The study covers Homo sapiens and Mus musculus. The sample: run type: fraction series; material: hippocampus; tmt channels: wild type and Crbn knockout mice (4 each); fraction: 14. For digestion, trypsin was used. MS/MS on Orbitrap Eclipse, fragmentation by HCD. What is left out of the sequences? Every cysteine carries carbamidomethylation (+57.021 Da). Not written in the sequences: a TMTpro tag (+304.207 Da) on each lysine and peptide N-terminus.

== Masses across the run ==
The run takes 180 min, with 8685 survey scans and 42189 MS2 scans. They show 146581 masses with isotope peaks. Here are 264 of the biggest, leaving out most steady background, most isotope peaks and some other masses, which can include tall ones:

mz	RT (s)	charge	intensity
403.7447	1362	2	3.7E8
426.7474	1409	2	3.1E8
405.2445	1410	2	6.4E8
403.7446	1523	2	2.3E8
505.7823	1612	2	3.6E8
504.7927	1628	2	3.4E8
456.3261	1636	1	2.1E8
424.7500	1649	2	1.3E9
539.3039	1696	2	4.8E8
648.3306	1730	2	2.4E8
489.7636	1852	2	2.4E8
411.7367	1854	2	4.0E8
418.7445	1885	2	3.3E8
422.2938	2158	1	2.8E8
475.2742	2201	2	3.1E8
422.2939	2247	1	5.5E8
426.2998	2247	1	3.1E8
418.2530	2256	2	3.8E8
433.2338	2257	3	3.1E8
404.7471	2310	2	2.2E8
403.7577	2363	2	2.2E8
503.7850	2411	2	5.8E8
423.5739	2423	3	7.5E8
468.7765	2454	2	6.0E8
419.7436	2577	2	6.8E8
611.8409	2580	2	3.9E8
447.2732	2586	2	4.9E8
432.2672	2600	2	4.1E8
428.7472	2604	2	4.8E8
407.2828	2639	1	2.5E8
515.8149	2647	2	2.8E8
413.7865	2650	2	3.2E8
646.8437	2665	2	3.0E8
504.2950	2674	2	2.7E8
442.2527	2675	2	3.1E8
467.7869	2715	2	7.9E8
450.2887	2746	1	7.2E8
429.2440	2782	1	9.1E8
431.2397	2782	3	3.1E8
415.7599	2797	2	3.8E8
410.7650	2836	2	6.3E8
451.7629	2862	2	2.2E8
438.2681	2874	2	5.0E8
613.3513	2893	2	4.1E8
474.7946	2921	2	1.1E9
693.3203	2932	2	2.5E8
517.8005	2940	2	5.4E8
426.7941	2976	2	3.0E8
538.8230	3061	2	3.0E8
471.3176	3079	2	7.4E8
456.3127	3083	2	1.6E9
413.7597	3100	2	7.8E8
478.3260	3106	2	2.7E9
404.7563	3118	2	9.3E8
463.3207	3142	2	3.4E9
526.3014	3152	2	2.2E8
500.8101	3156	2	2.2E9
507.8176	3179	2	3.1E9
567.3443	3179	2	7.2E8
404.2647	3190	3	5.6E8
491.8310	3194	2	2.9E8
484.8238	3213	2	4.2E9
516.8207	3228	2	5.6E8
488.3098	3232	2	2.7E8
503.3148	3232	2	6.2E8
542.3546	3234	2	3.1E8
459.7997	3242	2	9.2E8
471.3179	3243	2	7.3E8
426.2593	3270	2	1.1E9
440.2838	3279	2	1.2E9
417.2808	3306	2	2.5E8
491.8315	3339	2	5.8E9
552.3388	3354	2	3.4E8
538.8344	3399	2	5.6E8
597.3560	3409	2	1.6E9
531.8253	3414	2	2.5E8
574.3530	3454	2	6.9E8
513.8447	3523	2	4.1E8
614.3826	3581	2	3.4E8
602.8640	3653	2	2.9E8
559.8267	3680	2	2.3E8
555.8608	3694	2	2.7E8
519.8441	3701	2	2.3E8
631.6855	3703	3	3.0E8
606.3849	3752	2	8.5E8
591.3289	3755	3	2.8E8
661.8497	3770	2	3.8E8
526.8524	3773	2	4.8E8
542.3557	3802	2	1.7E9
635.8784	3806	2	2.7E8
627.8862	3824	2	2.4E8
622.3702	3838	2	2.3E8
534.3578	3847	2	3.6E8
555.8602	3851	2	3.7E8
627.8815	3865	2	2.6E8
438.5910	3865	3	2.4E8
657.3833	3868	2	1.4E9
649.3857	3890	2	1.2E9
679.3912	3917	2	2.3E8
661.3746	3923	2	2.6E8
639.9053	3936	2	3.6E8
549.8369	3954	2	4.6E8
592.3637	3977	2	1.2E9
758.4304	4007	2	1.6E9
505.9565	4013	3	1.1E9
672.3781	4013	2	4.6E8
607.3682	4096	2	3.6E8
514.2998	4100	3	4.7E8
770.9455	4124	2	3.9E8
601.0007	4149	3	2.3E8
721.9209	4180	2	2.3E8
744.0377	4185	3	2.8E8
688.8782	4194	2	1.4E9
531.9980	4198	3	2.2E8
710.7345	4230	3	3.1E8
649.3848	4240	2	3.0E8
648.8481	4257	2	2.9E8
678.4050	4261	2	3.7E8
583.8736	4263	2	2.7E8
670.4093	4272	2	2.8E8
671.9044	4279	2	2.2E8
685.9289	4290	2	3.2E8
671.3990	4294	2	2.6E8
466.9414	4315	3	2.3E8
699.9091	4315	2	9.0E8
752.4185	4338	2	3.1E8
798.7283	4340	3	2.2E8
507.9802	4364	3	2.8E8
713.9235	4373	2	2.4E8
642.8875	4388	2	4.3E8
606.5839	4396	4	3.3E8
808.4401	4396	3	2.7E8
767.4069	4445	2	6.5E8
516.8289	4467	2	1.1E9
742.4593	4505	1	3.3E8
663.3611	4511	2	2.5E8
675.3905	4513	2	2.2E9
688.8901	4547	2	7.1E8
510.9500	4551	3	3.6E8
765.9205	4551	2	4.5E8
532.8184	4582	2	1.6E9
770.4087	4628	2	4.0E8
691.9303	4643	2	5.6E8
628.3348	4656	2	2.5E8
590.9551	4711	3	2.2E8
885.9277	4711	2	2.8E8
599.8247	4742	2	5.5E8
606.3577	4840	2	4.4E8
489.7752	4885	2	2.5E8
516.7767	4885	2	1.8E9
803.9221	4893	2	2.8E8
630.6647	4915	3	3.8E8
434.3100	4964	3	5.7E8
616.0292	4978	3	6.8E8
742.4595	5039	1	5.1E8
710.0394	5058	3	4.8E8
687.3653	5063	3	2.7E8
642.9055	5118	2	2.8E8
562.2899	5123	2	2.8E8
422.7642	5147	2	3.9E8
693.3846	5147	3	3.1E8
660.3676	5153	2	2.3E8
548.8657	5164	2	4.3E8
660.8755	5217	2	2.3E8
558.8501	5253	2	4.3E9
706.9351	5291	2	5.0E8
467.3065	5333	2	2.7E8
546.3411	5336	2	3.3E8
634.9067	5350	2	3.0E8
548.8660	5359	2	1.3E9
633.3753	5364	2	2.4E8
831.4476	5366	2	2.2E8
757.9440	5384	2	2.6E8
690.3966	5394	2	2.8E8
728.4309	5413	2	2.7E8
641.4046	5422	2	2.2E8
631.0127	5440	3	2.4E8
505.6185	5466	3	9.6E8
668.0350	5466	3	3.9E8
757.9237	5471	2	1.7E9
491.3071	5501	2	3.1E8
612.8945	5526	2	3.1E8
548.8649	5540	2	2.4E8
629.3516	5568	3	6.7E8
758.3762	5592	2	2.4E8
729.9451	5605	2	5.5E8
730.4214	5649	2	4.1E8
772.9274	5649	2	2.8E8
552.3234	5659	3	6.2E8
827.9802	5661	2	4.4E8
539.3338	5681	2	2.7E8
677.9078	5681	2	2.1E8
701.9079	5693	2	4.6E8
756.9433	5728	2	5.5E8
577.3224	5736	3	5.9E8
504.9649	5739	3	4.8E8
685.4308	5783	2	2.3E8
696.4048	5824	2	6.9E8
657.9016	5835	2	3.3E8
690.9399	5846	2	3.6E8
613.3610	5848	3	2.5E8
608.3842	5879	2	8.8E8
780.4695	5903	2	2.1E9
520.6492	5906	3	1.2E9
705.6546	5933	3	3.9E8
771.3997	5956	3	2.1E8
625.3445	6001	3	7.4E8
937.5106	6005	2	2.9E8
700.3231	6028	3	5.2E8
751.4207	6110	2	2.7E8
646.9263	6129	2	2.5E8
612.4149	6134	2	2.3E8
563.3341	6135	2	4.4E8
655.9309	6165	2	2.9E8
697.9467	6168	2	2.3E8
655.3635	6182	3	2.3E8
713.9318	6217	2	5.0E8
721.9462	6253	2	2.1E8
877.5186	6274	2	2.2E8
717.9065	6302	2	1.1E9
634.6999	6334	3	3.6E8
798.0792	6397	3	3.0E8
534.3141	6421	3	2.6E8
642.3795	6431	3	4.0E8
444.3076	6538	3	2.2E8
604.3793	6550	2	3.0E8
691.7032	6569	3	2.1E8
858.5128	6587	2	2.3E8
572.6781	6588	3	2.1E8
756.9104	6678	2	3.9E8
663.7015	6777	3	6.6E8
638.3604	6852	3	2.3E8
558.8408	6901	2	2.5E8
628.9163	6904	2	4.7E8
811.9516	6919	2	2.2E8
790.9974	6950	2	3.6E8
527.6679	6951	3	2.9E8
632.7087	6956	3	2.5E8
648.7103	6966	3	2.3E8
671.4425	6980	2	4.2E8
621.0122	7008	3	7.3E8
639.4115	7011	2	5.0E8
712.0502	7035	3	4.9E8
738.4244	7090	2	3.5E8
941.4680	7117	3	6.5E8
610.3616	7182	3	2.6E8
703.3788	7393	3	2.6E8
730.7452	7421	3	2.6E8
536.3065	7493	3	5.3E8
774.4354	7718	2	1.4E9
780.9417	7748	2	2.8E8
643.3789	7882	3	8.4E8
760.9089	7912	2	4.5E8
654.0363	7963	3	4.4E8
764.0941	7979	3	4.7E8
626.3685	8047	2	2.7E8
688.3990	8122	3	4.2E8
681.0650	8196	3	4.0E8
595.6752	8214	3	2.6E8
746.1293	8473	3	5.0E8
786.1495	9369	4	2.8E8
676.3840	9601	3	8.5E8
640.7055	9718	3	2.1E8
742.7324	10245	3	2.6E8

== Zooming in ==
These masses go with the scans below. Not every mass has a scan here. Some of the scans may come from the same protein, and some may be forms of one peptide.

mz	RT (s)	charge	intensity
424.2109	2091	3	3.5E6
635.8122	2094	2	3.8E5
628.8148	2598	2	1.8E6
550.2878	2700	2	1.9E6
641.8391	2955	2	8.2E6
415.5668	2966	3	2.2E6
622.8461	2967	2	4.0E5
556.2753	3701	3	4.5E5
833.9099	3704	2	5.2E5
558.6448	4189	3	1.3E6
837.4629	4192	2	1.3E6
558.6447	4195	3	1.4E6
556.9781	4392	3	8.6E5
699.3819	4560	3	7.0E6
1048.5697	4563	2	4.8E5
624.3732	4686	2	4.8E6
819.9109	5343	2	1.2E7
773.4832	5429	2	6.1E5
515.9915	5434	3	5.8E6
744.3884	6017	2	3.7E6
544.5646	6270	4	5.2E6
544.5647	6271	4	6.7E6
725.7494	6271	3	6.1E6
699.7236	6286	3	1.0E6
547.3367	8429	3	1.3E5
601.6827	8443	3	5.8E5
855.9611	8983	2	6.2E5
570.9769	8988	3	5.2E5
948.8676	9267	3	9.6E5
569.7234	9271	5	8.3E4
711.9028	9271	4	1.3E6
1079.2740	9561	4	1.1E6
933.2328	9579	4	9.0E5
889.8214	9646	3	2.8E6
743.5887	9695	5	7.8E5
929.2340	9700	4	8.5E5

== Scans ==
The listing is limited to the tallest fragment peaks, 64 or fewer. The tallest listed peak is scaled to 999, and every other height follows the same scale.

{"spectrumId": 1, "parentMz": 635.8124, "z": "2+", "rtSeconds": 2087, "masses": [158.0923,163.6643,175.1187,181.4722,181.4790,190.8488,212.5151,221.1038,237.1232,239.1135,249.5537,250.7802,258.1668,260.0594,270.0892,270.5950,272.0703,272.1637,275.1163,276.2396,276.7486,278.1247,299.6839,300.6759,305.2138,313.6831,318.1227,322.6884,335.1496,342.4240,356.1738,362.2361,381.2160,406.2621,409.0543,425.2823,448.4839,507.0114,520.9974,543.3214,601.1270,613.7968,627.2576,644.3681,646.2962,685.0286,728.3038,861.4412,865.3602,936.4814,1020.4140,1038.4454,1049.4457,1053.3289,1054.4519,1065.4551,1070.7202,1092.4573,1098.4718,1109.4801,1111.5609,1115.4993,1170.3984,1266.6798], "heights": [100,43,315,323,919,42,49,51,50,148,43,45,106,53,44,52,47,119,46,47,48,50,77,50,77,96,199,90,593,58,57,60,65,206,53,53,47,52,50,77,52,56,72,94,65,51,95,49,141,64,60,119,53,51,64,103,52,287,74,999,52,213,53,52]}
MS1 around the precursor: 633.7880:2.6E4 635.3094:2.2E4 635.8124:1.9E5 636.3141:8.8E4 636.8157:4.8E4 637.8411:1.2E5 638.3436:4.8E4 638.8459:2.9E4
Candidate sequences:
  THTYECR (confident, 98%)
Matched peaks: y1+ = 175.1187; y2+ = 335.1496; y4+ = 627.2576; y5+ = 728.3038; y6+ = 865.3602; b1+ = 406.2621; b2+ = 543.3214; b3+ = 644.3681; b5+ = 936.4814; y1-NH3+ = 158.0923; y2-NH3+ = 318.1227; tag ion = 305.2138

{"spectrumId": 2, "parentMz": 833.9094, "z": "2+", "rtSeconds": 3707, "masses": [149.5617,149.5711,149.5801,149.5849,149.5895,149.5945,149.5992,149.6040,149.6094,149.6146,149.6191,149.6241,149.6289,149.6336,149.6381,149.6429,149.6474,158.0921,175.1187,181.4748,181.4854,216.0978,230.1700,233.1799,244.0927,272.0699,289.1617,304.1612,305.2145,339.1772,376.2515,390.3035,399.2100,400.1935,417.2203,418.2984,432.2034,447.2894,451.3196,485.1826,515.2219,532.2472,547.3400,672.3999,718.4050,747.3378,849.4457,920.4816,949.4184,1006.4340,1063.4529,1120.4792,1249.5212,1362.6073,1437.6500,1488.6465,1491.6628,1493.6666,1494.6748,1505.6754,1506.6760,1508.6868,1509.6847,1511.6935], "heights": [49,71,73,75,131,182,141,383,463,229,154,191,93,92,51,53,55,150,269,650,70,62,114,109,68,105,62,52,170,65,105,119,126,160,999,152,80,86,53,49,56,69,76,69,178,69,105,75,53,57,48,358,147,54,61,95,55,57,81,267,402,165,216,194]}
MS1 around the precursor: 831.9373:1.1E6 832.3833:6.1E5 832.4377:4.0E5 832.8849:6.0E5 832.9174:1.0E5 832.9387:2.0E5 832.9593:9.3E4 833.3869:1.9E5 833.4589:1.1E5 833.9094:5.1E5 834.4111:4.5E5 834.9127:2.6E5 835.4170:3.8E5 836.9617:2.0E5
Candidate sequences:
  LEGGGMASQDQGGR (confident, 99%)
Matched peaks: y1+ = 175.1187; y3+ = 289.1617; y4+ = 417.2203; y5+ = 532.2472; y7+ = 747.3378; y9+ = 949.4184; y10+ = 1006.4340; y11+ = 1063.4529; y12+ = 1120.4792; y13+ = 1249.5212; b1+ = 418.2984; b2+ = 547.3400; b5+ = 718.4050; b6+ = 849.4457; b7+ = 920.4816; y1-NH3+ = 158.0921; y4-H2O+ = 399.2100; y4-NH3+ = 400.1935; y5-NH3+ = 515.2219; a1+ = 390.3035; internal EGG = 244.0927; tag ion = 305.2145

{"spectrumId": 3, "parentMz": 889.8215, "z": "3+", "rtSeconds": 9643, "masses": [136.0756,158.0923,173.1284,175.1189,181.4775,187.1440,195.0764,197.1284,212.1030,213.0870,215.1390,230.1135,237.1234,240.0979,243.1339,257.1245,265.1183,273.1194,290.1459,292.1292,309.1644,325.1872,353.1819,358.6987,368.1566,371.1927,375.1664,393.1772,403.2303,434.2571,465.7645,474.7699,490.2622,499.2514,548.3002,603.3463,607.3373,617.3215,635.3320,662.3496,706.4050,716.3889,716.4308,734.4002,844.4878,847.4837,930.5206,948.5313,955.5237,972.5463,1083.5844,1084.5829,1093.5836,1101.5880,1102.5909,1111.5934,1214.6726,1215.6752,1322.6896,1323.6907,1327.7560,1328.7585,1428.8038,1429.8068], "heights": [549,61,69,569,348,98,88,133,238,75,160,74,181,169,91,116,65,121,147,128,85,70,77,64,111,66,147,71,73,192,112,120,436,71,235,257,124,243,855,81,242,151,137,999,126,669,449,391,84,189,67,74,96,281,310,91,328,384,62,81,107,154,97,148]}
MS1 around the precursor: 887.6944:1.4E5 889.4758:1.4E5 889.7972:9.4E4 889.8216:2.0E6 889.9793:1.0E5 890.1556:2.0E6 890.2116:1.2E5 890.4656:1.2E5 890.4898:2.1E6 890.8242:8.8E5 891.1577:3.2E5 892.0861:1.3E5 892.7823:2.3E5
Candidate sequences:
  ENSVLTYQTILEQQILSIDR (confident, 99%)
Matched peaks: y1+ = 175.1189; y2+ = 290.1459; y3+ = 403.2303; y4+ = 490.2622; y5+ = 603.3463; y6+ = 716.4308; y7+ = 844.4878; y8+ = 972.5463; y9+ = 1101.5880; y10+ = 1214.6726; y11+ = 1327.7560; y12+ = 1428.8038; b1+ = 434.2571; b2+ = 548.3002; b3+ = 635.3320; b4+ = 734.4002; b5+ = 847.4837; b6+ = 948.5313; b7+ = 1111.5934; y1-NH3+ = 158.0923; y2-NH3+ = 273.1194; y4-NH3++ = 237.1234; y8-NH3+ = 955.5237; y9-H2O+ = 1083.5844; b3-H2O+ = 617.3215; b4-H2O+ = 716.3889; b6-H2O+ = 930.5206; b7-H2O+ = 1093.5836; b9-H2O+ = 1322.6896; a3+ = 607.3373; a4+ = 706.4050; internal LT-CO = 187.1440; internal LT-H2O = 197.1284; internal QT-H2O = 212.1030; internal LT = 215.1390; internal QT = 230.1135; internal LE = 243.1339; internal QQ = 257.1245; internal TY = 265.1183; internal YQ = 292.1292; internal LEQ-H2O = 353.1819; internal LEQ = 371.1927; internal TYQ-H2O = 375.1664; internal TYQ = 393.1772; internal LEQQ = 499.2514; Y immonium = 136.0756; y9-H2O+ isotope = 1084.5829; y9+ isotope = 1102.5909; y10+ isotope = 1215.6752; b9-H2O+ isotope = 1323.6907; y11+ isotope = 1328.7585; y12+ isotope = 1429.8068

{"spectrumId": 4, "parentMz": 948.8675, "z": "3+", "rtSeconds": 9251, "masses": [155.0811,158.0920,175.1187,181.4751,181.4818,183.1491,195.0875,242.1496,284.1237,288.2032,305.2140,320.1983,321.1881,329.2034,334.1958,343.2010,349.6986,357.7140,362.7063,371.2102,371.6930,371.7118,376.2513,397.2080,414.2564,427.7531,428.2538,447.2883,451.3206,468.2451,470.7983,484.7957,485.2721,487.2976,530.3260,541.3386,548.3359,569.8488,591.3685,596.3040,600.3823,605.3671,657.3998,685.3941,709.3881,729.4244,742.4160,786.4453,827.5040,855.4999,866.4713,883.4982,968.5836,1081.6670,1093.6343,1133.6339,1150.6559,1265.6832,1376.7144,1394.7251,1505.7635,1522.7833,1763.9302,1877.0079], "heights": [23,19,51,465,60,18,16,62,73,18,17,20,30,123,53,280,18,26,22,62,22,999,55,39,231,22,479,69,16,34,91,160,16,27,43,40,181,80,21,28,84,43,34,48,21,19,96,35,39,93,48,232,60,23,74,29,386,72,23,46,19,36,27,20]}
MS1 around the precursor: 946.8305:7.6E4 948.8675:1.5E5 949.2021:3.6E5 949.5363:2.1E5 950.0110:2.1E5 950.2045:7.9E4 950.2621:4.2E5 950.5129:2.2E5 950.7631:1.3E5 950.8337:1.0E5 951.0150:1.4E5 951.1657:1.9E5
Candidate sequences:
  AATHGLILGALQEDGPLPGELAQLR (confident, 99%)
Matched peaks: y1+ = 175.1187; y2+ = 288.2032; y4+ = 487.2976; y5+ = 600.3823; y6+ = 729.4244; y7+ = 786.4453; y8+ = 883.4982; y10+ = 1093.6343; y11+ = 1150.6559; y12+ = 1265.6832; y13+ = 1394.7251; y14+ = 1522.7833; y17+ = 1763.9302; y18+ = 1877.0079; b1+ = 376.2513; b2+ = 447.2883; b3+ = 548.3359; b4+ = 685.3941; b4++ = 343.2010; b5+ = 742.4160; b5++ = 371.7118; b6+ = 855.4999; b6++ = 428.2538; b7+ = 968.5836; b7++ = 484.7957; b8+ = 1081.6670; b8++ = 541.3386; b9++ = 569.8488; b10++ = 605.3671; y1-NH3+ = 158.0920; y8-NH3+ = 866.4713; y11-NH3+ = 1133.6339; y13-H2O+ = 1376.7144; y14-NH3+ = 1505.7635; b3-H2O+ = 530.3260; b4-H2O++ = 334.1958; b5-H2O++ = 362.7063; a4+ = 657.3998; a6+ = 827.5040; internal GP = 155.0811; internal HG = 195.0875; internal LQ = 242.1496; internal PGE = 284.1237; internal LPGE = 397.2080; internal PGELA = 468.2451; internal PGELAQ = 596.3040; tag ion = 305.2140

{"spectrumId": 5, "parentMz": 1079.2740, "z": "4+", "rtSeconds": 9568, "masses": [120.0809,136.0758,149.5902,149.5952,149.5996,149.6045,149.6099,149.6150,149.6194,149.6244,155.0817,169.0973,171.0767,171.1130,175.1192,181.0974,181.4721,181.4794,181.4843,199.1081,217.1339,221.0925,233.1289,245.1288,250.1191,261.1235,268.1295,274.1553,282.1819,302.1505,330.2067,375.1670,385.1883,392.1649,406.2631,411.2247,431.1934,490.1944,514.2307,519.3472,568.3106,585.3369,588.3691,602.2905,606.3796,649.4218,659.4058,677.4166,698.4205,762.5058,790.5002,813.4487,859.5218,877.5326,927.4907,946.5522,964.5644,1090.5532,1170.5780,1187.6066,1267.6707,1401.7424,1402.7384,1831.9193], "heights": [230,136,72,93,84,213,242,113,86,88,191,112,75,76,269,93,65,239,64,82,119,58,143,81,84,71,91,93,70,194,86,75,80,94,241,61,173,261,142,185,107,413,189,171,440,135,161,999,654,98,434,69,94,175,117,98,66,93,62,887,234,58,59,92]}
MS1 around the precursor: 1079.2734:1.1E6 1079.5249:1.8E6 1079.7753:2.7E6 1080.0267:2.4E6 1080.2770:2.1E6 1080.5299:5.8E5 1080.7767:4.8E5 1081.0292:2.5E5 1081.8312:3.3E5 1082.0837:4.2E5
Candidate sequences:
  TLSAISSSTDPTSYDGFGPFM[Oxidation]PGFETIPYNDLPALER (fairly confident, 90%)
Matched peaks: y1+ = 175.1192; y5+ = 585.3369; y6+ = 698.4205; y7+ = 813.4487; y8+ = 927.4907; y9+ = 1090.5532; y10+ = 1187.6066; y12+ = 1401.7424; y16+ = 1831.9193; b1+ = 406.2631; b2+ = 519.3472; b3+ = 606.3796; b4+ = 677.4166; b5+ = 790.5002; b6+ = 877.5326; b7+ = 964.5644; b10+ = 1267.6707; y5-NH3+ = 568.3106; y10-NH3+ = 1170.5780; b3-H2O+ = 588.3691; b4-H2O+ = 659.4058; b6-H2O+ = 859.5218; b7-H2O+ = 946.5522; a4+ = 649.4218; a5+ = 762.5058; internal GP = 155.0817; internal PA = 169.0973; internal PT-CO = 171.1130; internal PT-H2O = 181.0974; internal PT = 199.1081; internal PF-CO = 217.1339; internal PY-CO = 233.1289; internal PF = 245.1288; internal PY = 261.1235; internal LPA = 282.1819; internal FGP = 302.1505; internal PYN = 375.1670; internal PFM[Oxidation] = 392.1649; internal PALE = 411.2247; internal PGFE = 431.1934; internal PYND = 490.1944; F immonium = 120.0809; Y immonium = 136.0758; y12+ isotope = 1402.7384

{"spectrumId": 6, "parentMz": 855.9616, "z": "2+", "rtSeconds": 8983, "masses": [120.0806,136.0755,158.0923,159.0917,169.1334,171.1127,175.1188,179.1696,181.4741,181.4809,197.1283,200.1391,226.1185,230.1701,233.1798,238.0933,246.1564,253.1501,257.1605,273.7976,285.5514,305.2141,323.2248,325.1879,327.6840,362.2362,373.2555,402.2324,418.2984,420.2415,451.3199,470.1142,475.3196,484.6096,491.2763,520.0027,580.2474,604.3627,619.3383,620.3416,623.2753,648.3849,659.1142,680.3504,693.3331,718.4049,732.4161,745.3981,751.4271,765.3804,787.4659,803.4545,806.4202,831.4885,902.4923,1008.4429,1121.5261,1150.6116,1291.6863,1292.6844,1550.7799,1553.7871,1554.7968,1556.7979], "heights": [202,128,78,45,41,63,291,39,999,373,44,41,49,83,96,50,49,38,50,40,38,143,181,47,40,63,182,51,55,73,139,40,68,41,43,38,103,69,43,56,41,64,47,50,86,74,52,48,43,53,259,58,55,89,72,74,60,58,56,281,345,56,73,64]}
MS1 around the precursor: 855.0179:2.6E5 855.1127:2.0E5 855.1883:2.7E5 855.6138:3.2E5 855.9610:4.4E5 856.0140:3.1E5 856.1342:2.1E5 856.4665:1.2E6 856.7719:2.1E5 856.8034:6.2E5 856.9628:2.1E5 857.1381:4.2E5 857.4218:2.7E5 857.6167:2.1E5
Candidate sequences:
  DAAGIAMEAIAFAR (fairly confident, 90%)
Matched peaks: y1+ = 175.1188; y2+ = 246.1564; y6+ = 648.3849; y13+ = 1291.6863; b1+ = 420.2415; b2+ = 491.2763; b4+ = 619.3383; b5+ = 732.4161; b6+ = 803.4545; y1-NH3+ = 158.0923; F immonium = 120.0806; tag ion = 305.2141

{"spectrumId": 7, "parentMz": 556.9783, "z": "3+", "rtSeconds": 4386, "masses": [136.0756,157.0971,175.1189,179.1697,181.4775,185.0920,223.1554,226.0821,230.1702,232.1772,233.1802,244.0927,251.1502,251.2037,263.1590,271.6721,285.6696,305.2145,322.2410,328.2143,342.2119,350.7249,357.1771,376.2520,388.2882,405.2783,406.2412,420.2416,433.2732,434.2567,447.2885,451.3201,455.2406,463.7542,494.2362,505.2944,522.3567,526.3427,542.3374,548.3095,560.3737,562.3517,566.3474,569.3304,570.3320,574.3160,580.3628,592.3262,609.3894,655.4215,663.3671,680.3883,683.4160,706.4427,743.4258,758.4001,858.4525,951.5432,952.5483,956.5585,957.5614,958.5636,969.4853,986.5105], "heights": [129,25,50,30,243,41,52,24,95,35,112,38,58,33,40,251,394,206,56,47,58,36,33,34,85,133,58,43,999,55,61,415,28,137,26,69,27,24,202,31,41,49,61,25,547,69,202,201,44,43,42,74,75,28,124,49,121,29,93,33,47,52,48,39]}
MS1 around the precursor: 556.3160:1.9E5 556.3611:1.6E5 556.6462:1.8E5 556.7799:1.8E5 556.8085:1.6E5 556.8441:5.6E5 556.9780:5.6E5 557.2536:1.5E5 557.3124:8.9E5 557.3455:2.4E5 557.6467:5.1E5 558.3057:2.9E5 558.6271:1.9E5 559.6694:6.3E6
Candidate sequences:
  QHLQDYEK (confident, 99%)
Matched peaks: y1+ = 451.3201; y2+ = 580.3628; y3+ = 743.4258; y4+ = 858.4525; y5+ = 986.5105; b1+ = 433.2732; b2+ = 570.3320; b2++ = 285.6696; b3+ = 683.4160; b3++ = 342.2119; b4++ = 406.2412; b5++ = 463.7542; y2-H2O+ = 562.3517; y5-NH3+ = 969.4853; b5-NH3++ = 455.2406; a1+ = 405.2783; a2+ = 542.3374; a3+ = 655.4215; internal HL-CO = 223.1554; internal QD = 244.0927; internal HL = 251.1502; internal LQD = 357.1771; internal HLQD = 494.2362; Y immonium = 136.0756; tag ion = 305.2145

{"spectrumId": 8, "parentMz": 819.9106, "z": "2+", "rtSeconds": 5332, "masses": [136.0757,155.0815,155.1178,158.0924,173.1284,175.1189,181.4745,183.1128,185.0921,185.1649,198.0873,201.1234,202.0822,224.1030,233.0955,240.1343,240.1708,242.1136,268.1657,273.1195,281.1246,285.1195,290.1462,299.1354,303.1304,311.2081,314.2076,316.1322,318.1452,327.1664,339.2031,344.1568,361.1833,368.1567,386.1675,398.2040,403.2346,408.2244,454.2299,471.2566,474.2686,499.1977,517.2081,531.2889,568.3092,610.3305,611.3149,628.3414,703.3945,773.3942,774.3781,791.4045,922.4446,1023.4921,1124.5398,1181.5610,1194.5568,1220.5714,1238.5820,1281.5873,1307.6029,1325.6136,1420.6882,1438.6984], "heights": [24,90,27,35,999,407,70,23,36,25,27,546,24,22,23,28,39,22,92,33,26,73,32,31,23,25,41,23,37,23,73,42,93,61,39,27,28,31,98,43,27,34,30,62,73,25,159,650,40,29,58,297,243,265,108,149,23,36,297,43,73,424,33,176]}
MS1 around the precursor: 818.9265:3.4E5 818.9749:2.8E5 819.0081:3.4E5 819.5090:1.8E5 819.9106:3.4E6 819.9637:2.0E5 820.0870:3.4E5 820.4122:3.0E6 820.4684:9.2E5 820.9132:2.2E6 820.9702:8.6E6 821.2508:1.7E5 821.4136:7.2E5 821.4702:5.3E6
Candidate sequences: not identified

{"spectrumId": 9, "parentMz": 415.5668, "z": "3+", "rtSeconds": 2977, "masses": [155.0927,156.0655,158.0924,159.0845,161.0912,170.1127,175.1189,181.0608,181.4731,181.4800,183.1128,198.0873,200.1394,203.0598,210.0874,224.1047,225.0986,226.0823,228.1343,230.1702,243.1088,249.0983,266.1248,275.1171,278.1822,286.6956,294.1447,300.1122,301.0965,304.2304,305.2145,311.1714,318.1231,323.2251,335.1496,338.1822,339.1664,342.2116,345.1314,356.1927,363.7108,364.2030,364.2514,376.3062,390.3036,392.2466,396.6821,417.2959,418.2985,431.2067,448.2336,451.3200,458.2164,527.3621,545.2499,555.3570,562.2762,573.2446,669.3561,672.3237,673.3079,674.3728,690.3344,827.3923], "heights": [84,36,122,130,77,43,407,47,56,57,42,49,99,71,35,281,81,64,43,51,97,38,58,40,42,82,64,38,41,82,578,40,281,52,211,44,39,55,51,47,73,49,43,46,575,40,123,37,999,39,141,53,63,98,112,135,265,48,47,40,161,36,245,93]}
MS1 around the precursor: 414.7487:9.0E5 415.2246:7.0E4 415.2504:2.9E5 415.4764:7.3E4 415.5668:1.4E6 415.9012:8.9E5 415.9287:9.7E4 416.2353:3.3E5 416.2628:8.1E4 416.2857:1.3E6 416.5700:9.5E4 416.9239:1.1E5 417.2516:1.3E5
Candidate sequences:
  LHQNICR (confident, 99%)
Matched peaks: y1+ = 175.1189; y2+ = 335.1496; y3+ = 448.2336; y4+ = 562.2762; y5+ = 690.3344; y6+ = 827.3923; b1+ = 418.2985; b2+ = 555.3570; b2++ = 278.1822; b3++ = 342.2116; y1-NH3+ = 158.0924; y2-NH3+ = 318.1231; y3-NH3+ = 431.2067; y4-NH3+ = 545.2499; y5-NH3+ = 673.3079; a1+ = 390.3036; a2+ = 527.3621; internal NI-CO = 200.1394; internal NI = 228.1343; internal QN = 243.1088; internal HQ = 266.1248; internal QNI = 356.1927; tag ion = 305.2145

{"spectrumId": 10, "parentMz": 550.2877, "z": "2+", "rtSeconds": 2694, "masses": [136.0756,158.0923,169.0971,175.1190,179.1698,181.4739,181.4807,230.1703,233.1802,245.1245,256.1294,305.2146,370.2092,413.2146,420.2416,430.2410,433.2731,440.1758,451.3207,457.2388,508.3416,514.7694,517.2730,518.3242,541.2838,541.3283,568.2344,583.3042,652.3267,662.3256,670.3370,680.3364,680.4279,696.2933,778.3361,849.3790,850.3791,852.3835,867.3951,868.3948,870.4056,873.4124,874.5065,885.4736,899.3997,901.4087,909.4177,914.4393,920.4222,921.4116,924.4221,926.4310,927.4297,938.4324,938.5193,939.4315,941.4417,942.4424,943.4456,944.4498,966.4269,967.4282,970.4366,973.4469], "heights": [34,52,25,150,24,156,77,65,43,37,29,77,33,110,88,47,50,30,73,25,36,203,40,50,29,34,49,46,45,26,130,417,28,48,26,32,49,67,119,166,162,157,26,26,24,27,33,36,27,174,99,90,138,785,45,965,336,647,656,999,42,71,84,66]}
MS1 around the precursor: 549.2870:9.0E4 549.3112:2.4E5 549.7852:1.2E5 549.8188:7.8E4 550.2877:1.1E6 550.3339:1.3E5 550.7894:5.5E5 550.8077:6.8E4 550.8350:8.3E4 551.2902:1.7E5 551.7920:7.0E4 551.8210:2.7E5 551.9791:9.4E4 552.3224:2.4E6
Candidate sequences:
  DYSPASR (fairly confident, 90%)
Matched peaks: y1+ = 175.1190; y4+ = 430.2410; y5+ = 517.2730; y6+ = 680.3364; b1+ = 420.2416; b2+ = 583.3042; b3+ = 670.3370; y1-NH3+ = 158.0923; y2-NH3+ = 245.1245; y4-NH3+ = 413.2146; y6-H2O+ = 662.3256; b3-H2O+ = 652.3267; precursor-H2O++ = 541.2838; Y immonium = 136.0756; tag ion = 305.2146

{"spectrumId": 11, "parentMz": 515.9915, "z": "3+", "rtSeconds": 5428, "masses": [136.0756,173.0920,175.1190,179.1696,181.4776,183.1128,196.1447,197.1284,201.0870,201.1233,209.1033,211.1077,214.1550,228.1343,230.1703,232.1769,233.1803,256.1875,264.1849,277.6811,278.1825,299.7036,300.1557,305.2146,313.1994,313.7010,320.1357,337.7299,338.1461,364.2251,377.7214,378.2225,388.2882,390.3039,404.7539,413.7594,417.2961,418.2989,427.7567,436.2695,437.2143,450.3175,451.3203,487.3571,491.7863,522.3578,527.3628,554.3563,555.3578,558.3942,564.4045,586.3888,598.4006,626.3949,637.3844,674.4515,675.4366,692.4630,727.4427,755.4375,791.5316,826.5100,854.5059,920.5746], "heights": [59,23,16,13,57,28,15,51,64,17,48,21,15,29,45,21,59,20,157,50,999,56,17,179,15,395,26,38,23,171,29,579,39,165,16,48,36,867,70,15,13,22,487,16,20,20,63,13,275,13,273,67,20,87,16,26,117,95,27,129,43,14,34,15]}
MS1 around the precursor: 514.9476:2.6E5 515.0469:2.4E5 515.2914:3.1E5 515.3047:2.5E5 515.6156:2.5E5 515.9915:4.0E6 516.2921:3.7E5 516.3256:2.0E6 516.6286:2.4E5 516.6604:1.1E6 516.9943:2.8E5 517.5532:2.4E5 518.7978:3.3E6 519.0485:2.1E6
Candidate sequences:
  IHAEVQLK (confident, 99%)
Matched peaks: y1+ = 451.3203; y2+ = 564.4045; y3+ = 692.4630; y4+ = 791.5316; y5+ = 920.5746; b1+ = 418.2989; b2+ = 555.3578; b2++ = 278.1825; b3+ = 626.3949; b3++ = 313.7010; b4+ = 755.4375; b4++ = 378.2225; b5+ = 854.5059; b5++ = 427.7567; b6++ = 491.7863; y3-H2O+ = 674.4515; y3-NH3+ = 675.4366; a1+ = 390.3039; a2+ = 527.3628; a3+ = 598.4006; a4+ = 727.4427; a5+ = 826.5100; internal AE-CO = 173.0920; internal AE = 201.0870; internal HA = 209.1033; internal VQ = 228.1343; internal AEV = 300.1557; internal HAE-H2O = 320.1357; internal HAE = 338.1461; internal HAEV = 437.2143; tag ion = 305.2146

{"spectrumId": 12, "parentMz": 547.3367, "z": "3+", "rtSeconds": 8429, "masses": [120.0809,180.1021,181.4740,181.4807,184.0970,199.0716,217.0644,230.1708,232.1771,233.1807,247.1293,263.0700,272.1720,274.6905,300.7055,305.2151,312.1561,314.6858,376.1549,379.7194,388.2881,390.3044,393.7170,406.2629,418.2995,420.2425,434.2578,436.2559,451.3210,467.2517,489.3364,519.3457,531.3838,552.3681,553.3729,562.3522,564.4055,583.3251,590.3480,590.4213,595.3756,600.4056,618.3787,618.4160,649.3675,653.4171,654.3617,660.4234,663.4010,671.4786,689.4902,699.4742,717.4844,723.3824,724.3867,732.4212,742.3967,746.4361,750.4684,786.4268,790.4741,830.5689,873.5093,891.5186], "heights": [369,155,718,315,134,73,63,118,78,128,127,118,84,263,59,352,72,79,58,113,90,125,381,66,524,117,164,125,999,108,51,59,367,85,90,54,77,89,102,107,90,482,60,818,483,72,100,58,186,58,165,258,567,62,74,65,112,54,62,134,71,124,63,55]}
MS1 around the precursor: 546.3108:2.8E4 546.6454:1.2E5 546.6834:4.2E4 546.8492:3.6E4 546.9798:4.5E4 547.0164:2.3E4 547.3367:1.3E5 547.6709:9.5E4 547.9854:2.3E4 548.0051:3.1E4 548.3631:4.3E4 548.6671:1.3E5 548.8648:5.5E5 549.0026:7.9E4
Candidate sequences:
  LLSVLM[Oxidation]DPK (confident, 99%)
Matched peaks: y1+ = 451.3210; y2++ = 274.6905; y3+ = 663.4010; b1+ = 418.2995; b2+ = 531.3838; b3+ = 618.4160; b4+ = 717.4844; b5+ = 830.5689; y4-CH4SO+ = 746.4361; b3-H2O+ = 600.4056; b4-H2O+ = 699.4742; a1+ = 390.3044; a3+ = 590.4213; a4+ = 689.4902; internal M[Oxidation]D = 263.0700; internal LM[Oxidation]D = 376.1549; tag ion = 305.2151

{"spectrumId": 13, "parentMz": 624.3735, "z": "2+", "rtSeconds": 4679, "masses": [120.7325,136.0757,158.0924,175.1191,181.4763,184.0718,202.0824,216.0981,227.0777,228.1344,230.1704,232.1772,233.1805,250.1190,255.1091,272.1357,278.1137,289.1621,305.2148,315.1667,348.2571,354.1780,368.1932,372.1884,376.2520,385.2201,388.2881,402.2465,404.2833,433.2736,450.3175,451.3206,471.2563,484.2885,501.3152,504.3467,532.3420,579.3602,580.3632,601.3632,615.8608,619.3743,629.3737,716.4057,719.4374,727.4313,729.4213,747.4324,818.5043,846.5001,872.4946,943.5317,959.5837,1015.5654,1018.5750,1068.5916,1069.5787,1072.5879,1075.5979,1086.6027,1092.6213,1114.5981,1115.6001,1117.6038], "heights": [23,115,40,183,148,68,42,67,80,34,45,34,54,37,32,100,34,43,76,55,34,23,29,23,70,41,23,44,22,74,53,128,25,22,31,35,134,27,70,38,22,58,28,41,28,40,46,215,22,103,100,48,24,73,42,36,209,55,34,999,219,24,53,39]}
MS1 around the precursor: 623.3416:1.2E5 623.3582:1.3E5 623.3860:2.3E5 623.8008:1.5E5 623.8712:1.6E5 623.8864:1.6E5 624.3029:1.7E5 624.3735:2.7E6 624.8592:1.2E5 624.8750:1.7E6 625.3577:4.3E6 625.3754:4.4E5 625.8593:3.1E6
Candidate sequences:
  AGVSQVLNR (confident, 99%)
Matched peaks: y1+ = 175.1191; y2+ = 289.1621; y3+ = 402.2465; y4+ = 501.3152; y5+ = 629.3737; y6+ = 716.4057; y8+ = 872.4946; b1+ = 376.2520; b2+ = 433.2736; b3+ = 532.3420; b4+ = 619.3743; b5+ = 747.4324; b6+ = 846.5001; b7+ = 959.5837; y1-NH3+ = 158.0924; y2-NH3+ = 272.1357; y3-NH3+ = 385.2201; y4-NH3+ = 484.2885; b4-H2O+ = 601.3632; b5-H2O+ = 729.4213; a1+ = 348.2571; a3+ = 504.3467; a5+ = 719.4374; a6+ = 818.5043; precursor-NH3++ = 615.8608; internal VSQ = 315.1667; internal GVSQ = 372.1884; tag ion = 305.2148

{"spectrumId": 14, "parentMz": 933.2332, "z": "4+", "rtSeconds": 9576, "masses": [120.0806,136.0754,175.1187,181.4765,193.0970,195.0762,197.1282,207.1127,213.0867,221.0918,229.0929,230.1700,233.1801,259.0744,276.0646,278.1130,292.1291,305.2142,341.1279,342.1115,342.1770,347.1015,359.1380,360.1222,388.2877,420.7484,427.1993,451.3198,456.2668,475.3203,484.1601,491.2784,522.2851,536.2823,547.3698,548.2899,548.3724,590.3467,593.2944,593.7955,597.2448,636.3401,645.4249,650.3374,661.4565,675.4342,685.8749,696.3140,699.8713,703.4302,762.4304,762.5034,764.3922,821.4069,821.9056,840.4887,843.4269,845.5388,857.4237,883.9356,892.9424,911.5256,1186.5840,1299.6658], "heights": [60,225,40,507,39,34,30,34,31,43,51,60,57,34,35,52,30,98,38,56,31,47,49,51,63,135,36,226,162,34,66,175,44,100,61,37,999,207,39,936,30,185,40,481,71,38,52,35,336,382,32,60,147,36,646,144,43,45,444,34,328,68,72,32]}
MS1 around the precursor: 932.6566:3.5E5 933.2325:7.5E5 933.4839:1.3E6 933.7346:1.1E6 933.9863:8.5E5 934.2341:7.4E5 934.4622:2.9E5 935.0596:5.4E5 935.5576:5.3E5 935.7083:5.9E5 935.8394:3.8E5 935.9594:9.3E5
Candidate sequences:
  ADVIHACDIVEDAAIAYGYNNIQM[Oxidation]TLPK (confident, 99%)
Matched peaks: y1+ = 451.3198; y2+ = 548.3724; y3+ = 661.4565; y4+ = 762.5034; b2+ = 491.2784; b3+ = 590.3467; b4+ = 703.4302; b5+ = 840.4887; b5++ = 420.7484; b6+ = 911.5256; b6++ = 456.2668; b7++ = 536.2823; b8+ = 1186.5840; b8++ = 593.7955; b9+ = 1299.6658; b9++ = 650.3374; b10++ = 699.8713; b11++ = 764.3922; b12++ = 821.9056; b13++ = 857.4237; b14++ = 892.9424; y5-CH4SO+ = 845.5388; b14-H2O++ = 883.9356; a4+ = 675.4342; internal YG-CO = 193.0970; internal YG = 221.0918; internal NN = 229.0929; internal CD = 276.0646; internal YN = 278.1130; internal AYG = 292.1291; internal NNI = 342.1770; internal ACD = 347.1015; internal HACD = 484.1601; Y immonium = 136.0754; tag ion = 305.2142

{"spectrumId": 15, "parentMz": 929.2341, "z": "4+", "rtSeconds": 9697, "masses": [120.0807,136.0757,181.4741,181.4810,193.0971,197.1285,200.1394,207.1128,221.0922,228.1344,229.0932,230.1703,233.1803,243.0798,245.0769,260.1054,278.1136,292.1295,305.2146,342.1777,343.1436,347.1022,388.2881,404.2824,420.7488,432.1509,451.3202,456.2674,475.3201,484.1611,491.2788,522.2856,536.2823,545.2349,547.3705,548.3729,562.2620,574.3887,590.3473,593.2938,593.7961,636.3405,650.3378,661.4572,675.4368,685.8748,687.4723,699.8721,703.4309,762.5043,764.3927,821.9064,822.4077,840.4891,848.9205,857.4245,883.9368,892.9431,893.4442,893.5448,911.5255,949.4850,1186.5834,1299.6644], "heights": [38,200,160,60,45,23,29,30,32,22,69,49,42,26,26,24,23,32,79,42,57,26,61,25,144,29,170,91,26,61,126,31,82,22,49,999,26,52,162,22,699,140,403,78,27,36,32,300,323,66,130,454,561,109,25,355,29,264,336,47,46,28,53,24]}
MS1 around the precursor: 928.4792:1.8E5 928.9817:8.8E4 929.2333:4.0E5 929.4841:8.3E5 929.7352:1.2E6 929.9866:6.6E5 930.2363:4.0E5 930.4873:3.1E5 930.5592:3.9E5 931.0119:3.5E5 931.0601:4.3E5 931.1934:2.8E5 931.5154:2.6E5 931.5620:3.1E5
Relative to scan 14, the neutral mass is about 16.00 Da lighter. Recurring here: that scan's b11++, b12++, b13++, b14++, y1+, y2+, y3+ and y4+.
Candidate sequences:
  ADVIHACDIVEDAAIAYGYNNIQMTLPK (confident, 99%)
Matched peaks: y1+ = 451.3202; y2+ = 548.3729; y3+ = 661.4572; y4+ = 762.5043; y5+ = 893.5448; b2+ = 491.2788; b3+ = 590.3473; b4+ = 703.4309; b5+ = 840.4891; b5++ = 420.7488; b6+ = 911.5255; b6++ = 456.2674; b7++ = 536.2823; b8+ = 1186.5834; b8++ = 593.7961; b9+ = 1299.6644; b9++ = 650.3378; b10++ = 699.8721; b11++ = 764.3927; b12++ = 821.9064; b13++ = 857.4245; b14++ = 892.9431; b15++ = 949.4850; b14-H2O++ = 883.9368; a4+ = 675.4368; internal YG-CO = 193.0971; internal NI-CO = 200.1394; internal YG = 221.0922; internal NI = 228.1344; internal NN = 229.0932; internal ED = 245.0769; internal QM = 260.1054; internal YN = 278.1136; internal AYG = 292.1295; internal NNI = 342.1777; internal ACD = 347.1022; internal HACD = 484.1611; Y immonium = 136.0757; tag ion = 305.2146; b12++ isotope = 822.4077; b14++ isotope = 893.4442

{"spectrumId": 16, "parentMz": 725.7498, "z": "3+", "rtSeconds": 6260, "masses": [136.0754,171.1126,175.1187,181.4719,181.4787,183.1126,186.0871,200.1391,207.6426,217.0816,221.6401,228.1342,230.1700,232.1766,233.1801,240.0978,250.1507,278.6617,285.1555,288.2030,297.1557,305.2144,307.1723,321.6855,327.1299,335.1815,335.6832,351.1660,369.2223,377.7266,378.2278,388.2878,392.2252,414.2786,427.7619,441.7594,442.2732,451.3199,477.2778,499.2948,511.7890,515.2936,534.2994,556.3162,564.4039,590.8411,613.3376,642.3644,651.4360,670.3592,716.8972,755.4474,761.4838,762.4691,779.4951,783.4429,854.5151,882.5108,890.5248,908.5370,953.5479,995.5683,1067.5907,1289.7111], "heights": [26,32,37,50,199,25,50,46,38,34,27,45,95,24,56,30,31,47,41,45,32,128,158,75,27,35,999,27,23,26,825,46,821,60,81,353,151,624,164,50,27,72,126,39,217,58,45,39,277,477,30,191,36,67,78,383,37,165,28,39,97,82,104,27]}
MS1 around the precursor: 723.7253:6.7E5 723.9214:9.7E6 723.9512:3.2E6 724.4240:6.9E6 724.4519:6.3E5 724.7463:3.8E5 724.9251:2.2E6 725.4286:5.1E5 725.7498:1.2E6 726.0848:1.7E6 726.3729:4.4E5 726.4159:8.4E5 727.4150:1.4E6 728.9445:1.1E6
Candidate sequences:
  HGGGGIVANLSEQSLK (confident, 99%)
Matched peaks: y1+ = 451.3199; y2+ = 564.4039; y3+ = 651.4360; y4+ = 779.4951; y5+ = 908.5370; y6+ = 995.5683; b1+ = 442.2732; b1++ = 221.6401; b2+ = 499.2948; b2++ = 250.1507; b3+ = 556.3162; b3++ = 278.6617; b4+ = 613.3376; b4++ = 307.1723; b5+ = 670.3592; b5++ = 335.6832; b6+ = 783.4429; b6++ = 392.2252; b7+ = 882.5108; b7++ = 441.7594; b8+ = 953.5479; b8++ = 477.2778; b9+ = 1067.5907; b9++ = 534.2994; b10++ = 590.8411; y4-H2O+ = 761.4838; y4-NH3+ = 762.4691; y5-H2O+ = 890.5248; a1+ = 414.2786; a5+ = 642.3644; a6+ = 755.4474; a7+ = 854.5151; internal GI = 171.1126; internal AN = 186.0871; internal NL-CO = 200.1391; internal SE = 217.0816; internal NL = 228.1342; internal VAN = 285.1555; tag ion = 305.2144

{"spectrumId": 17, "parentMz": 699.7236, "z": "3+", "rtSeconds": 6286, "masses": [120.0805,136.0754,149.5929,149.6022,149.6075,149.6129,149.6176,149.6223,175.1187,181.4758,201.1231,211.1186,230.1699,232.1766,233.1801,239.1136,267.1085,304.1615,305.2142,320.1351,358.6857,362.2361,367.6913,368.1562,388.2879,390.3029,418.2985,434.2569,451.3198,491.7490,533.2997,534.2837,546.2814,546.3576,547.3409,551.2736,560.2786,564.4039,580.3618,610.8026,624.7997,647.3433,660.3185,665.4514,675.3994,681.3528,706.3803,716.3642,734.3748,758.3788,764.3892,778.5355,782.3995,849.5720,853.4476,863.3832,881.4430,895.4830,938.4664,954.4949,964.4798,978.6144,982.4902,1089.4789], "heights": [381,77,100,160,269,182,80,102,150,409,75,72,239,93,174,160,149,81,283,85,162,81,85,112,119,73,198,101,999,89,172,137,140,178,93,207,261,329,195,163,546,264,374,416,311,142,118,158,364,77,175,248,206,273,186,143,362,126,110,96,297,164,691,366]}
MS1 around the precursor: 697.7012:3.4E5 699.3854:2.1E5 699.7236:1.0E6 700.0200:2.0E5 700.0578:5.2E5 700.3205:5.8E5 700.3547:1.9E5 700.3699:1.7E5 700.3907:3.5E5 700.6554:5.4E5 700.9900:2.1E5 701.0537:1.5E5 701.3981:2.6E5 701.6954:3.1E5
Candidate sequences:
  GGNNSFTHEALTLK (confident, 99%)
Matched peaks: y1+ = 451.3198; y2+ = 564.4039; y3+ = 665.4514; y4+ = 778.5355; y5+ = 849.5720; y6+ = 978.6144; b1+ = 362.2361; b3+ = 533.2997; b4+ = 647.3433; b5+ = 734.3748; b6+ = 881.4430; b7+ = 982.4902; b8++ = 560.2786; b9++ = 624.7997; b10++ = 660.3185; b5-H2O+ = 716.3642; b7-H2O+ = 964.4798; b8-H2O++ = 551.2736; b12-H2O++ = 758.3788; a5+ = 706.3803; a6+ = 853.4476; a7+ = 954.4949; internal TH-CO = 211.1186; internal TH = 239.1136; internal HE = 267.1085; internal THE = 368.1562; F immonium = 120.0805; tag ion = 305.2142

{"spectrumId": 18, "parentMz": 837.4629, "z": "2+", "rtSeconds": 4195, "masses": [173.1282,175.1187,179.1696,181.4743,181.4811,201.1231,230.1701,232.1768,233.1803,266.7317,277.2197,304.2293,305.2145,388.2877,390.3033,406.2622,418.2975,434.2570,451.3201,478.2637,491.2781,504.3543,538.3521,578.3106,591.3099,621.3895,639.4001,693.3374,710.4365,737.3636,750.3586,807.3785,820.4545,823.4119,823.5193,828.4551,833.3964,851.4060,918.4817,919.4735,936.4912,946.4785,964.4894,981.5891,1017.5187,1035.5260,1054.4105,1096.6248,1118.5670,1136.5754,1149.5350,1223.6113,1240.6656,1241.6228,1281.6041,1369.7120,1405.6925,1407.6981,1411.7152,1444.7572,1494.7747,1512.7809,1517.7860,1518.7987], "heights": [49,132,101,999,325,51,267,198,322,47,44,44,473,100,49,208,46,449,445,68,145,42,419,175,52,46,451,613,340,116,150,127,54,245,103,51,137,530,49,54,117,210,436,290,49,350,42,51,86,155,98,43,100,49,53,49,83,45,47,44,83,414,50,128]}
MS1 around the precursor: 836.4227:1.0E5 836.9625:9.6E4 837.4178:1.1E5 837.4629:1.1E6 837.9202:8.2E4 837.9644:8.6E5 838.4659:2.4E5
Candidate sequences:
  EGSDGTLATSK (confident, 99%)
Matched peaks: y1+ = 451.3201; y2+ = 538.3521; y3+ = 639.4001; y4+ = 710.4365; y5+ = 823.5193; y7+ = 981.5891; y8+ = 1096.6248; y10+ = 1240.6656; b1+ = 434.2570; b2+ = 491.2781; b3+ = 578.3106; b4+ = 693.3374; b5+ = 750.3586; b6+ = 851.4060; b7+ = 964.4894; b8+ = 1035.5260; b9+ = 1136.5754; b10+ = 1223.6113; y3-H2O+ = 621.3895; b6-H2O+ = 833.3964; b7-H2O+ = 946.4785; b8-H2O+ = 1017.5187; b9-H2O+ = 1118.5670; a1+ = 406.2622; a6+ = 823.4119; a7+ = 936.4912; precursor-H2O++ = 828.4551; tag ion = 305.2145

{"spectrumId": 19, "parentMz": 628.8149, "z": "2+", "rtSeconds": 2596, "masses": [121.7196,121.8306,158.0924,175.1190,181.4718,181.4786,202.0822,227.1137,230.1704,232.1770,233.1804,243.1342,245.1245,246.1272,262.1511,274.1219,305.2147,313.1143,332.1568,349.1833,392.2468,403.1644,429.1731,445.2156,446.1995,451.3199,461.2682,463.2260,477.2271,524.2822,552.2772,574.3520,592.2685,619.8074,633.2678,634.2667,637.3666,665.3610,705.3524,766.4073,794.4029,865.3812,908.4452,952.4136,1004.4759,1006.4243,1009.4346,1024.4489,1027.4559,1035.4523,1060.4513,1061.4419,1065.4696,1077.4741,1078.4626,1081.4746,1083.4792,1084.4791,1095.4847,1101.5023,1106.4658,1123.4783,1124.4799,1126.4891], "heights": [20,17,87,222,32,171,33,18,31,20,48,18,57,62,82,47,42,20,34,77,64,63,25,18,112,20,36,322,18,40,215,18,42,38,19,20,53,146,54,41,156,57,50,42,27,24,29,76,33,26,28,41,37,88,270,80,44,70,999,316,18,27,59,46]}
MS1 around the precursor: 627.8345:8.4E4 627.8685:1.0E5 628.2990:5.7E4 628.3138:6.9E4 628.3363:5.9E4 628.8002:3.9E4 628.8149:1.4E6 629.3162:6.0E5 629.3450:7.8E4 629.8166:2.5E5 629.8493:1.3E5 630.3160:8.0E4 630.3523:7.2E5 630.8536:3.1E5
Candidate sequences:
  SCLENSSR (confident, 99%)
Matched peaks: y1+ = 175.1190; y2+ = 262.1511; y3+ = 349.1833; y4+ = 463.2260; y5+ = 592.2685; y6+ = 705.3524; y7+ = 865.3812; b1+ = 392.2468; b2+ = 552.2772; b3+ = 665.3610; b4+ = 794.4029; b5+ = 908.4452; y1-NH3+ = 158.0924; y2-NH3+ = 245.1245; y3-NH3+ = 332.1568; y4-H2O+ = 445.2156; y4-NH3+ = 446.1995; a2+ = 524.2822; a3+ = 637.3666; a4+ = 766.4073; precursor-H2O++ = 619.8074; internal CLE = 403.1644; tag ion = 305.2147

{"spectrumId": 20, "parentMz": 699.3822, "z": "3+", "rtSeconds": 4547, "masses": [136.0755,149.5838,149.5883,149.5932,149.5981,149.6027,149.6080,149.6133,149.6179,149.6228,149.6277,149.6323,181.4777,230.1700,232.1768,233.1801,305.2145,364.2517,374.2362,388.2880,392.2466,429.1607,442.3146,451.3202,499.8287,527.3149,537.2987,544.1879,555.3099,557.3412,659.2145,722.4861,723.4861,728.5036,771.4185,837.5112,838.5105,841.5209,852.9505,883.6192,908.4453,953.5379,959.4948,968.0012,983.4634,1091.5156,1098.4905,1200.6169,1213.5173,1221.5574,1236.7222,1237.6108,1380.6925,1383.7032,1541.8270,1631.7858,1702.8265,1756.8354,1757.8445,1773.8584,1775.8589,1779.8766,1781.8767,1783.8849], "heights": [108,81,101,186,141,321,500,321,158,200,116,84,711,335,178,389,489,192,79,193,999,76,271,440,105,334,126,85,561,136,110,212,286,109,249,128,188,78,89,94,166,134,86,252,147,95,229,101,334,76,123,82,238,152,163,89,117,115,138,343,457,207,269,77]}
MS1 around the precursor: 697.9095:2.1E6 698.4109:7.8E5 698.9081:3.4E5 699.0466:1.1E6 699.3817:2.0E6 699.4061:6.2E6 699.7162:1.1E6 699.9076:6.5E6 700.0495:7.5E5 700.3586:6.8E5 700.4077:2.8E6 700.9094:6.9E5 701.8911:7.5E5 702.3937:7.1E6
Candidate sequences:
  SYPSEDDDKK (confident, 99%)
Matched peaks: y1+ = 451.3202; y2+ = 883.6192; y2++ = 442.3146; y3++ = 499.8287; y4++ = 557.3412; y8+ = 1541.8270; y8++ = 771.4185; y9++ = 852.9505; b1+ = 392.2466; b2+ = 555.3099; b6+ = 983.4634; b7+ = 1098.4905; b8+ = 1213.5173; b2-H2O+ = 537.2987; a1+ = 364.2517; a2+ = 527.3149; internal PSED = 429.1607; internal PSEDD = 544.1879; internal PSEDDD = 659.2145; Y immonium = 136.0755; tag ion = 305.2145

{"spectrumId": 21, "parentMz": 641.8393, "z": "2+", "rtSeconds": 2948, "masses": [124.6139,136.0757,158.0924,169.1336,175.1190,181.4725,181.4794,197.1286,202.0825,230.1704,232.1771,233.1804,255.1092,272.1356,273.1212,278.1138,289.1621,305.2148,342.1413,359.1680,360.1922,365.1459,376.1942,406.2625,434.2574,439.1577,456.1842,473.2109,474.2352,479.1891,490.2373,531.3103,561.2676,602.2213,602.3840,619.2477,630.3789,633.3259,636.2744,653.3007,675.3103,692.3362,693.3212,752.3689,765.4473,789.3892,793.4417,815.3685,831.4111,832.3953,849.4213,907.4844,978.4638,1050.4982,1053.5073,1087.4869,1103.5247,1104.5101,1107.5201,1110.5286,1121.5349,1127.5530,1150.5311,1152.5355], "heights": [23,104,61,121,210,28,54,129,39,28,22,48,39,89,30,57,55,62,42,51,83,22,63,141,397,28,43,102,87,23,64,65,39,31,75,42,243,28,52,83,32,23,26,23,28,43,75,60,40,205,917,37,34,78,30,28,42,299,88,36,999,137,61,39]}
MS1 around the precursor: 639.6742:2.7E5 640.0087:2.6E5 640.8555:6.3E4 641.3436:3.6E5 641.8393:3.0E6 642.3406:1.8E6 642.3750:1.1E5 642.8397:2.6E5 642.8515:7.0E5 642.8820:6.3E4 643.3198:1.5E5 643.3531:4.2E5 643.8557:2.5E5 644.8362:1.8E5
Candidate sequences:
  EPVYNSNR (confident, 99%)
Matched peaks: y1+ = 175.1190; y2+ = 289.1621; y3+ = 376.1942; y4+ = 490.2373; y5+ = 653.3007; y6+ = 752.3689; y7+ = 849.4213; b1+ = 434.2574; b2+ = 531.3103; b3+ = 630.3789; b4+ = 793.4417; b5+ = 907.4844; y1-NH3+ = 158.0924; y2-NH3+ = 272.1356; y3-NH3+ = 359.1680; y4-NH3+ = 473.2109; y5-NH3+ = 636.2744; y7-H2O+ = 831.4111; y7-NH3+ = 832.3953; a1+ = 406.2625; a3+ = 602.3840; a4+ = 765.4473; precursor-NH3++ = 633.3259; internal PV-CO = 169.1336; internal PV = 197.1286; internal NS = 202.0825; internal YN = 278.1138; internal PVY = 360.1922; internal YNS = 365.1459; internal PVYN = 474.2352; internal YNSN = 479.1891; internal PVYNS = 561.2676; internal PVYNSN = 675.3103; Y immonium = 136.0757; tag ion = 305.2148

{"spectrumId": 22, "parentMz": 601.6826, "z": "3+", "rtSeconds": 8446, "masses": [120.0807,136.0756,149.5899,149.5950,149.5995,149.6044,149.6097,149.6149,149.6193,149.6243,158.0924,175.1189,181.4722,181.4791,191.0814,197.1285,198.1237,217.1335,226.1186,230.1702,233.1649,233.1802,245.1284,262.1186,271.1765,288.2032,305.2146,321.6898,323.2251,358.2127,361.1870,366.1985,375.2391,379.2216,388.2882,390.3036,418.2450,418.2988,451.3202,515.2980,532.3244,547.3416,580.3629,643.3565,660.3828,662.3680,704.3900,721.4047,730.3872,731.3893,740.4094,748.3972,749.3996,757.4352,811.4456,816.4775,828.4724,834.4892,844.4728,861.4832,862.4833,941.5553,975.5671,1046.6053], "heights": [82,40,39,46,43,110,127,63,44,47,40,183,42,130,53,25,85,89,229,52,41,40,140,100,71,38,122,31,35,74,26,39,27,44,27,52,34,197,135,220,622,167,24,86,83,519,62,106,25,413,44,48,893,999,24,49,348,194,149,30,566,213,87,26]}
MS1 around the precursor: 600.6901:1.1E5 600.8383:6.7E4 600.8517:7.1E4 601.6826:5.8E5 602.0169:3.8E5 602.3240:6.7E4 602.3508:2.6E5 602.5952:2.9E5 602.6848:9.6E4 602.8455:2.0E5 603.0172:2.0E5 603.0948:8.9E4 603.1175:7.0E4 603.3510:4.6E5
Candidate sequences:
  LEDSLLAPQPFLR (confident, 99%)
Matched peaks: y1+ = 175.1189; y2+ = 288.2032; y4+ = 532.3244; y5+ = 660.3828; y6+ = 757.4352; y6++ = 379.2216; y7+ = 828.4724; y8+ = 941.5553; b1+ = 418.2988; b2+ = 547.3416; b3+ = 662.3680; b4+ = 749.3996; b5+ = 862.4833; b6+ = 975.5671; b7+ = 1046.6053; y1-NH3+ = 158.0924; y2-NH3+ = 271.1765; y3-NH3+ = 418.2450; y4-NH3+ = 515.2980; y5-NH3+ = 643.3565; y6-NH3+ = 740.4094; y7-NH3+ = 811.4456; b4-H2O+ = 731.3893; b5-H2O+ = 844.4728; a1+ = 390.3036; a4+ = 721.4047; a5+ = 834.4892; internal PQ-CO = 198.1237; internal PF-CO = 217.1335; internal PQ = 226.1186; internal PF = 245.1284; internal PFL = 358.2127; F immonium = 120.0807; tag ion = 305.2146

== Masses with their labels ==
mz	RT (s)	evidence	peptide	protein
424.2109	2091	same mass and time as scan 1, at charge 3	THTYECR	Polr2b
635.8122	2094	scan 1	THTYECR	Polr2b
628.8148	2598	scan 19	SCLENSSR	Polr2b
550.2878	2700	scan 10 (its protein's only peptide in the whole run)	DYSPASR	Ankib1 (rests on one peptide)
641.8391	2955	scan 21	EPVYNSNR	Arhgap26
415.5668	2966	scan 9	LHQNICR	Farsb
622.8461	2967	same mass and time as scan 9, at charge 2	LHQNICR	Farsb
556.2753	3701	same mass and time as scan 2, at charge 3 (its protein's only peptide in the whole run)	LEGGGMASQDQGGR	Safb2 (rests on one peptide)
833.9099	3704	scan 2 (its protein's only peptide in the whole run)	LEGGGMASQDQGGR	Safb2 (rests on one peptide)
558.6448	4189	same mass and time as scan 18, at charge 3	EGSDGTLATSK	Srpra
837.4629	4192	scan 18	EGSDGTLATSK	Srpra
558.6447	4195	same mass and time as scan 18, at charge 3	EGSDGTLATSK	Srpra
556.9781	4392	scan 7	QHLQDYEK	Ppm1l
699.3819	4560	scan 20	SYPSEDDDKK	Cbx1
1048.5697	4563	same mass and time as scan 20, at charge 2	SYPSEDDDKK	Cbx1
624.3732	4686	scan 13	AGVSQVLNR	Polr2b
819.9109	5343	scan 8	unknown	-
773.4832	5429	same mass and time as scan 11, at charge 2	IHAEVQLK	Washc4
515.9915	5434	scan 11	IHAEVQLK	Washc4
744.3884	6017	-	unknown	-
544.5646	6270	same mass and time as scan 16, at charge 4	HGGGGIVANLSEQSLK	Ppp1r7
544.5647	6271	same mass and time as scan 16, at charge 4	HGGGGIVANLSEQSLK	Ppp1r7
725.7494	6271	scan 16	HGGGGIVANLSEQSLK	Ppp1r7
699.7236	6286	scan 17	GGNNSFTHEALTLK	Srpra
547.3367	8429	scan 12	LLSVLM[Oxidation]DPK	Arhgap26
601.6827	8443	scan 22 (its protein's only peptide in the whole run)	LEDSLLAPQPFLR	Lrg1 (rests on one peptide)
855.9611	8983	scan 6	DAAGIAMEAIAFAR	Srpra
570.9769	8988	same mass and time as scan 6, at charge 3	DAAGIAMEAIAFAR	Srpra
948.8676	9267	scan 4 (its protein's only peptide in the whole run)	AATHGLILGALQEDGPLPGELAQLR	Rusf1 (rests on one peptide)
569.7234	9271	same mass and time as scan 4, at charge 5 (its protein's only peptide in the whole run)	AATHGLILGALQEDGPLPGELAQLR	Rusf1 (rests on one peptide)
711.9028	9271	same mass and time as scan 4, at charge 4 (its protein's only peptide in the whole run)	AATHGLILGALQEDGPLPGELAQLR	Rusf1 (rests on one peptide)
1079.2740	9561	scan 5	TLSAISSSTDPTSYDGFGPFM[Oxidation]PGFETIPYNDLPALER	Oat
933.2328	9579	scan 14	ADVIHACDIVEDAAIAYGYNNIQM[Oxidation]TLPK	Farsb
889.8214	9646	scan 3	ENSVLTYQTILEQQILSIDR	Ppm1l
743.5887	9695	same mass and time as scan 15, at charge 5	ADVIHACDIVEDAAIAYGYNNIQMTLPK	Farsb
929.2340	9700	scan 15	ADVIHACDIVEDAAIAYGYNNIQMTLPK	Farsb

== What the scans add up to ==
- Scans 1, 13 and 19: 3 peptides of DNA-directed RNA polymerase II subunit RPB2 (Polr2b, Q8CFI7). These scans cover residues 223-230, 464-472 and 1132-1138 of its 1174 residues.
- Scans 3 and 7: 2 peptides of Protein phosphatase 1L (Ppm1l, Q8BHN0). These scans cover residues 149-156 and 159-178 of its 360 residues.
- Scans 6, 17 and 18: 3 peptides of Signal recognition particle receptor subunit alpha (Srpra, Q9DBG7). These scans cover residues 42-55, 175-185 and 495-508 of its 636 residues.
- Scans 9, 14 and 15: 2 peptides of Phenylalanine--tRNA ligase beta subunit (Farsb, Q9WUA2). These scans cover residues 146-152 and 356-383 of its 589 residues.
- Scans 12 and 21: 2 peptides of Rho GTPase-activating protein 26 (Arhgap26, Q6ZQ82). These scans cover residues 368-375 and 423-431 of its 814 residues.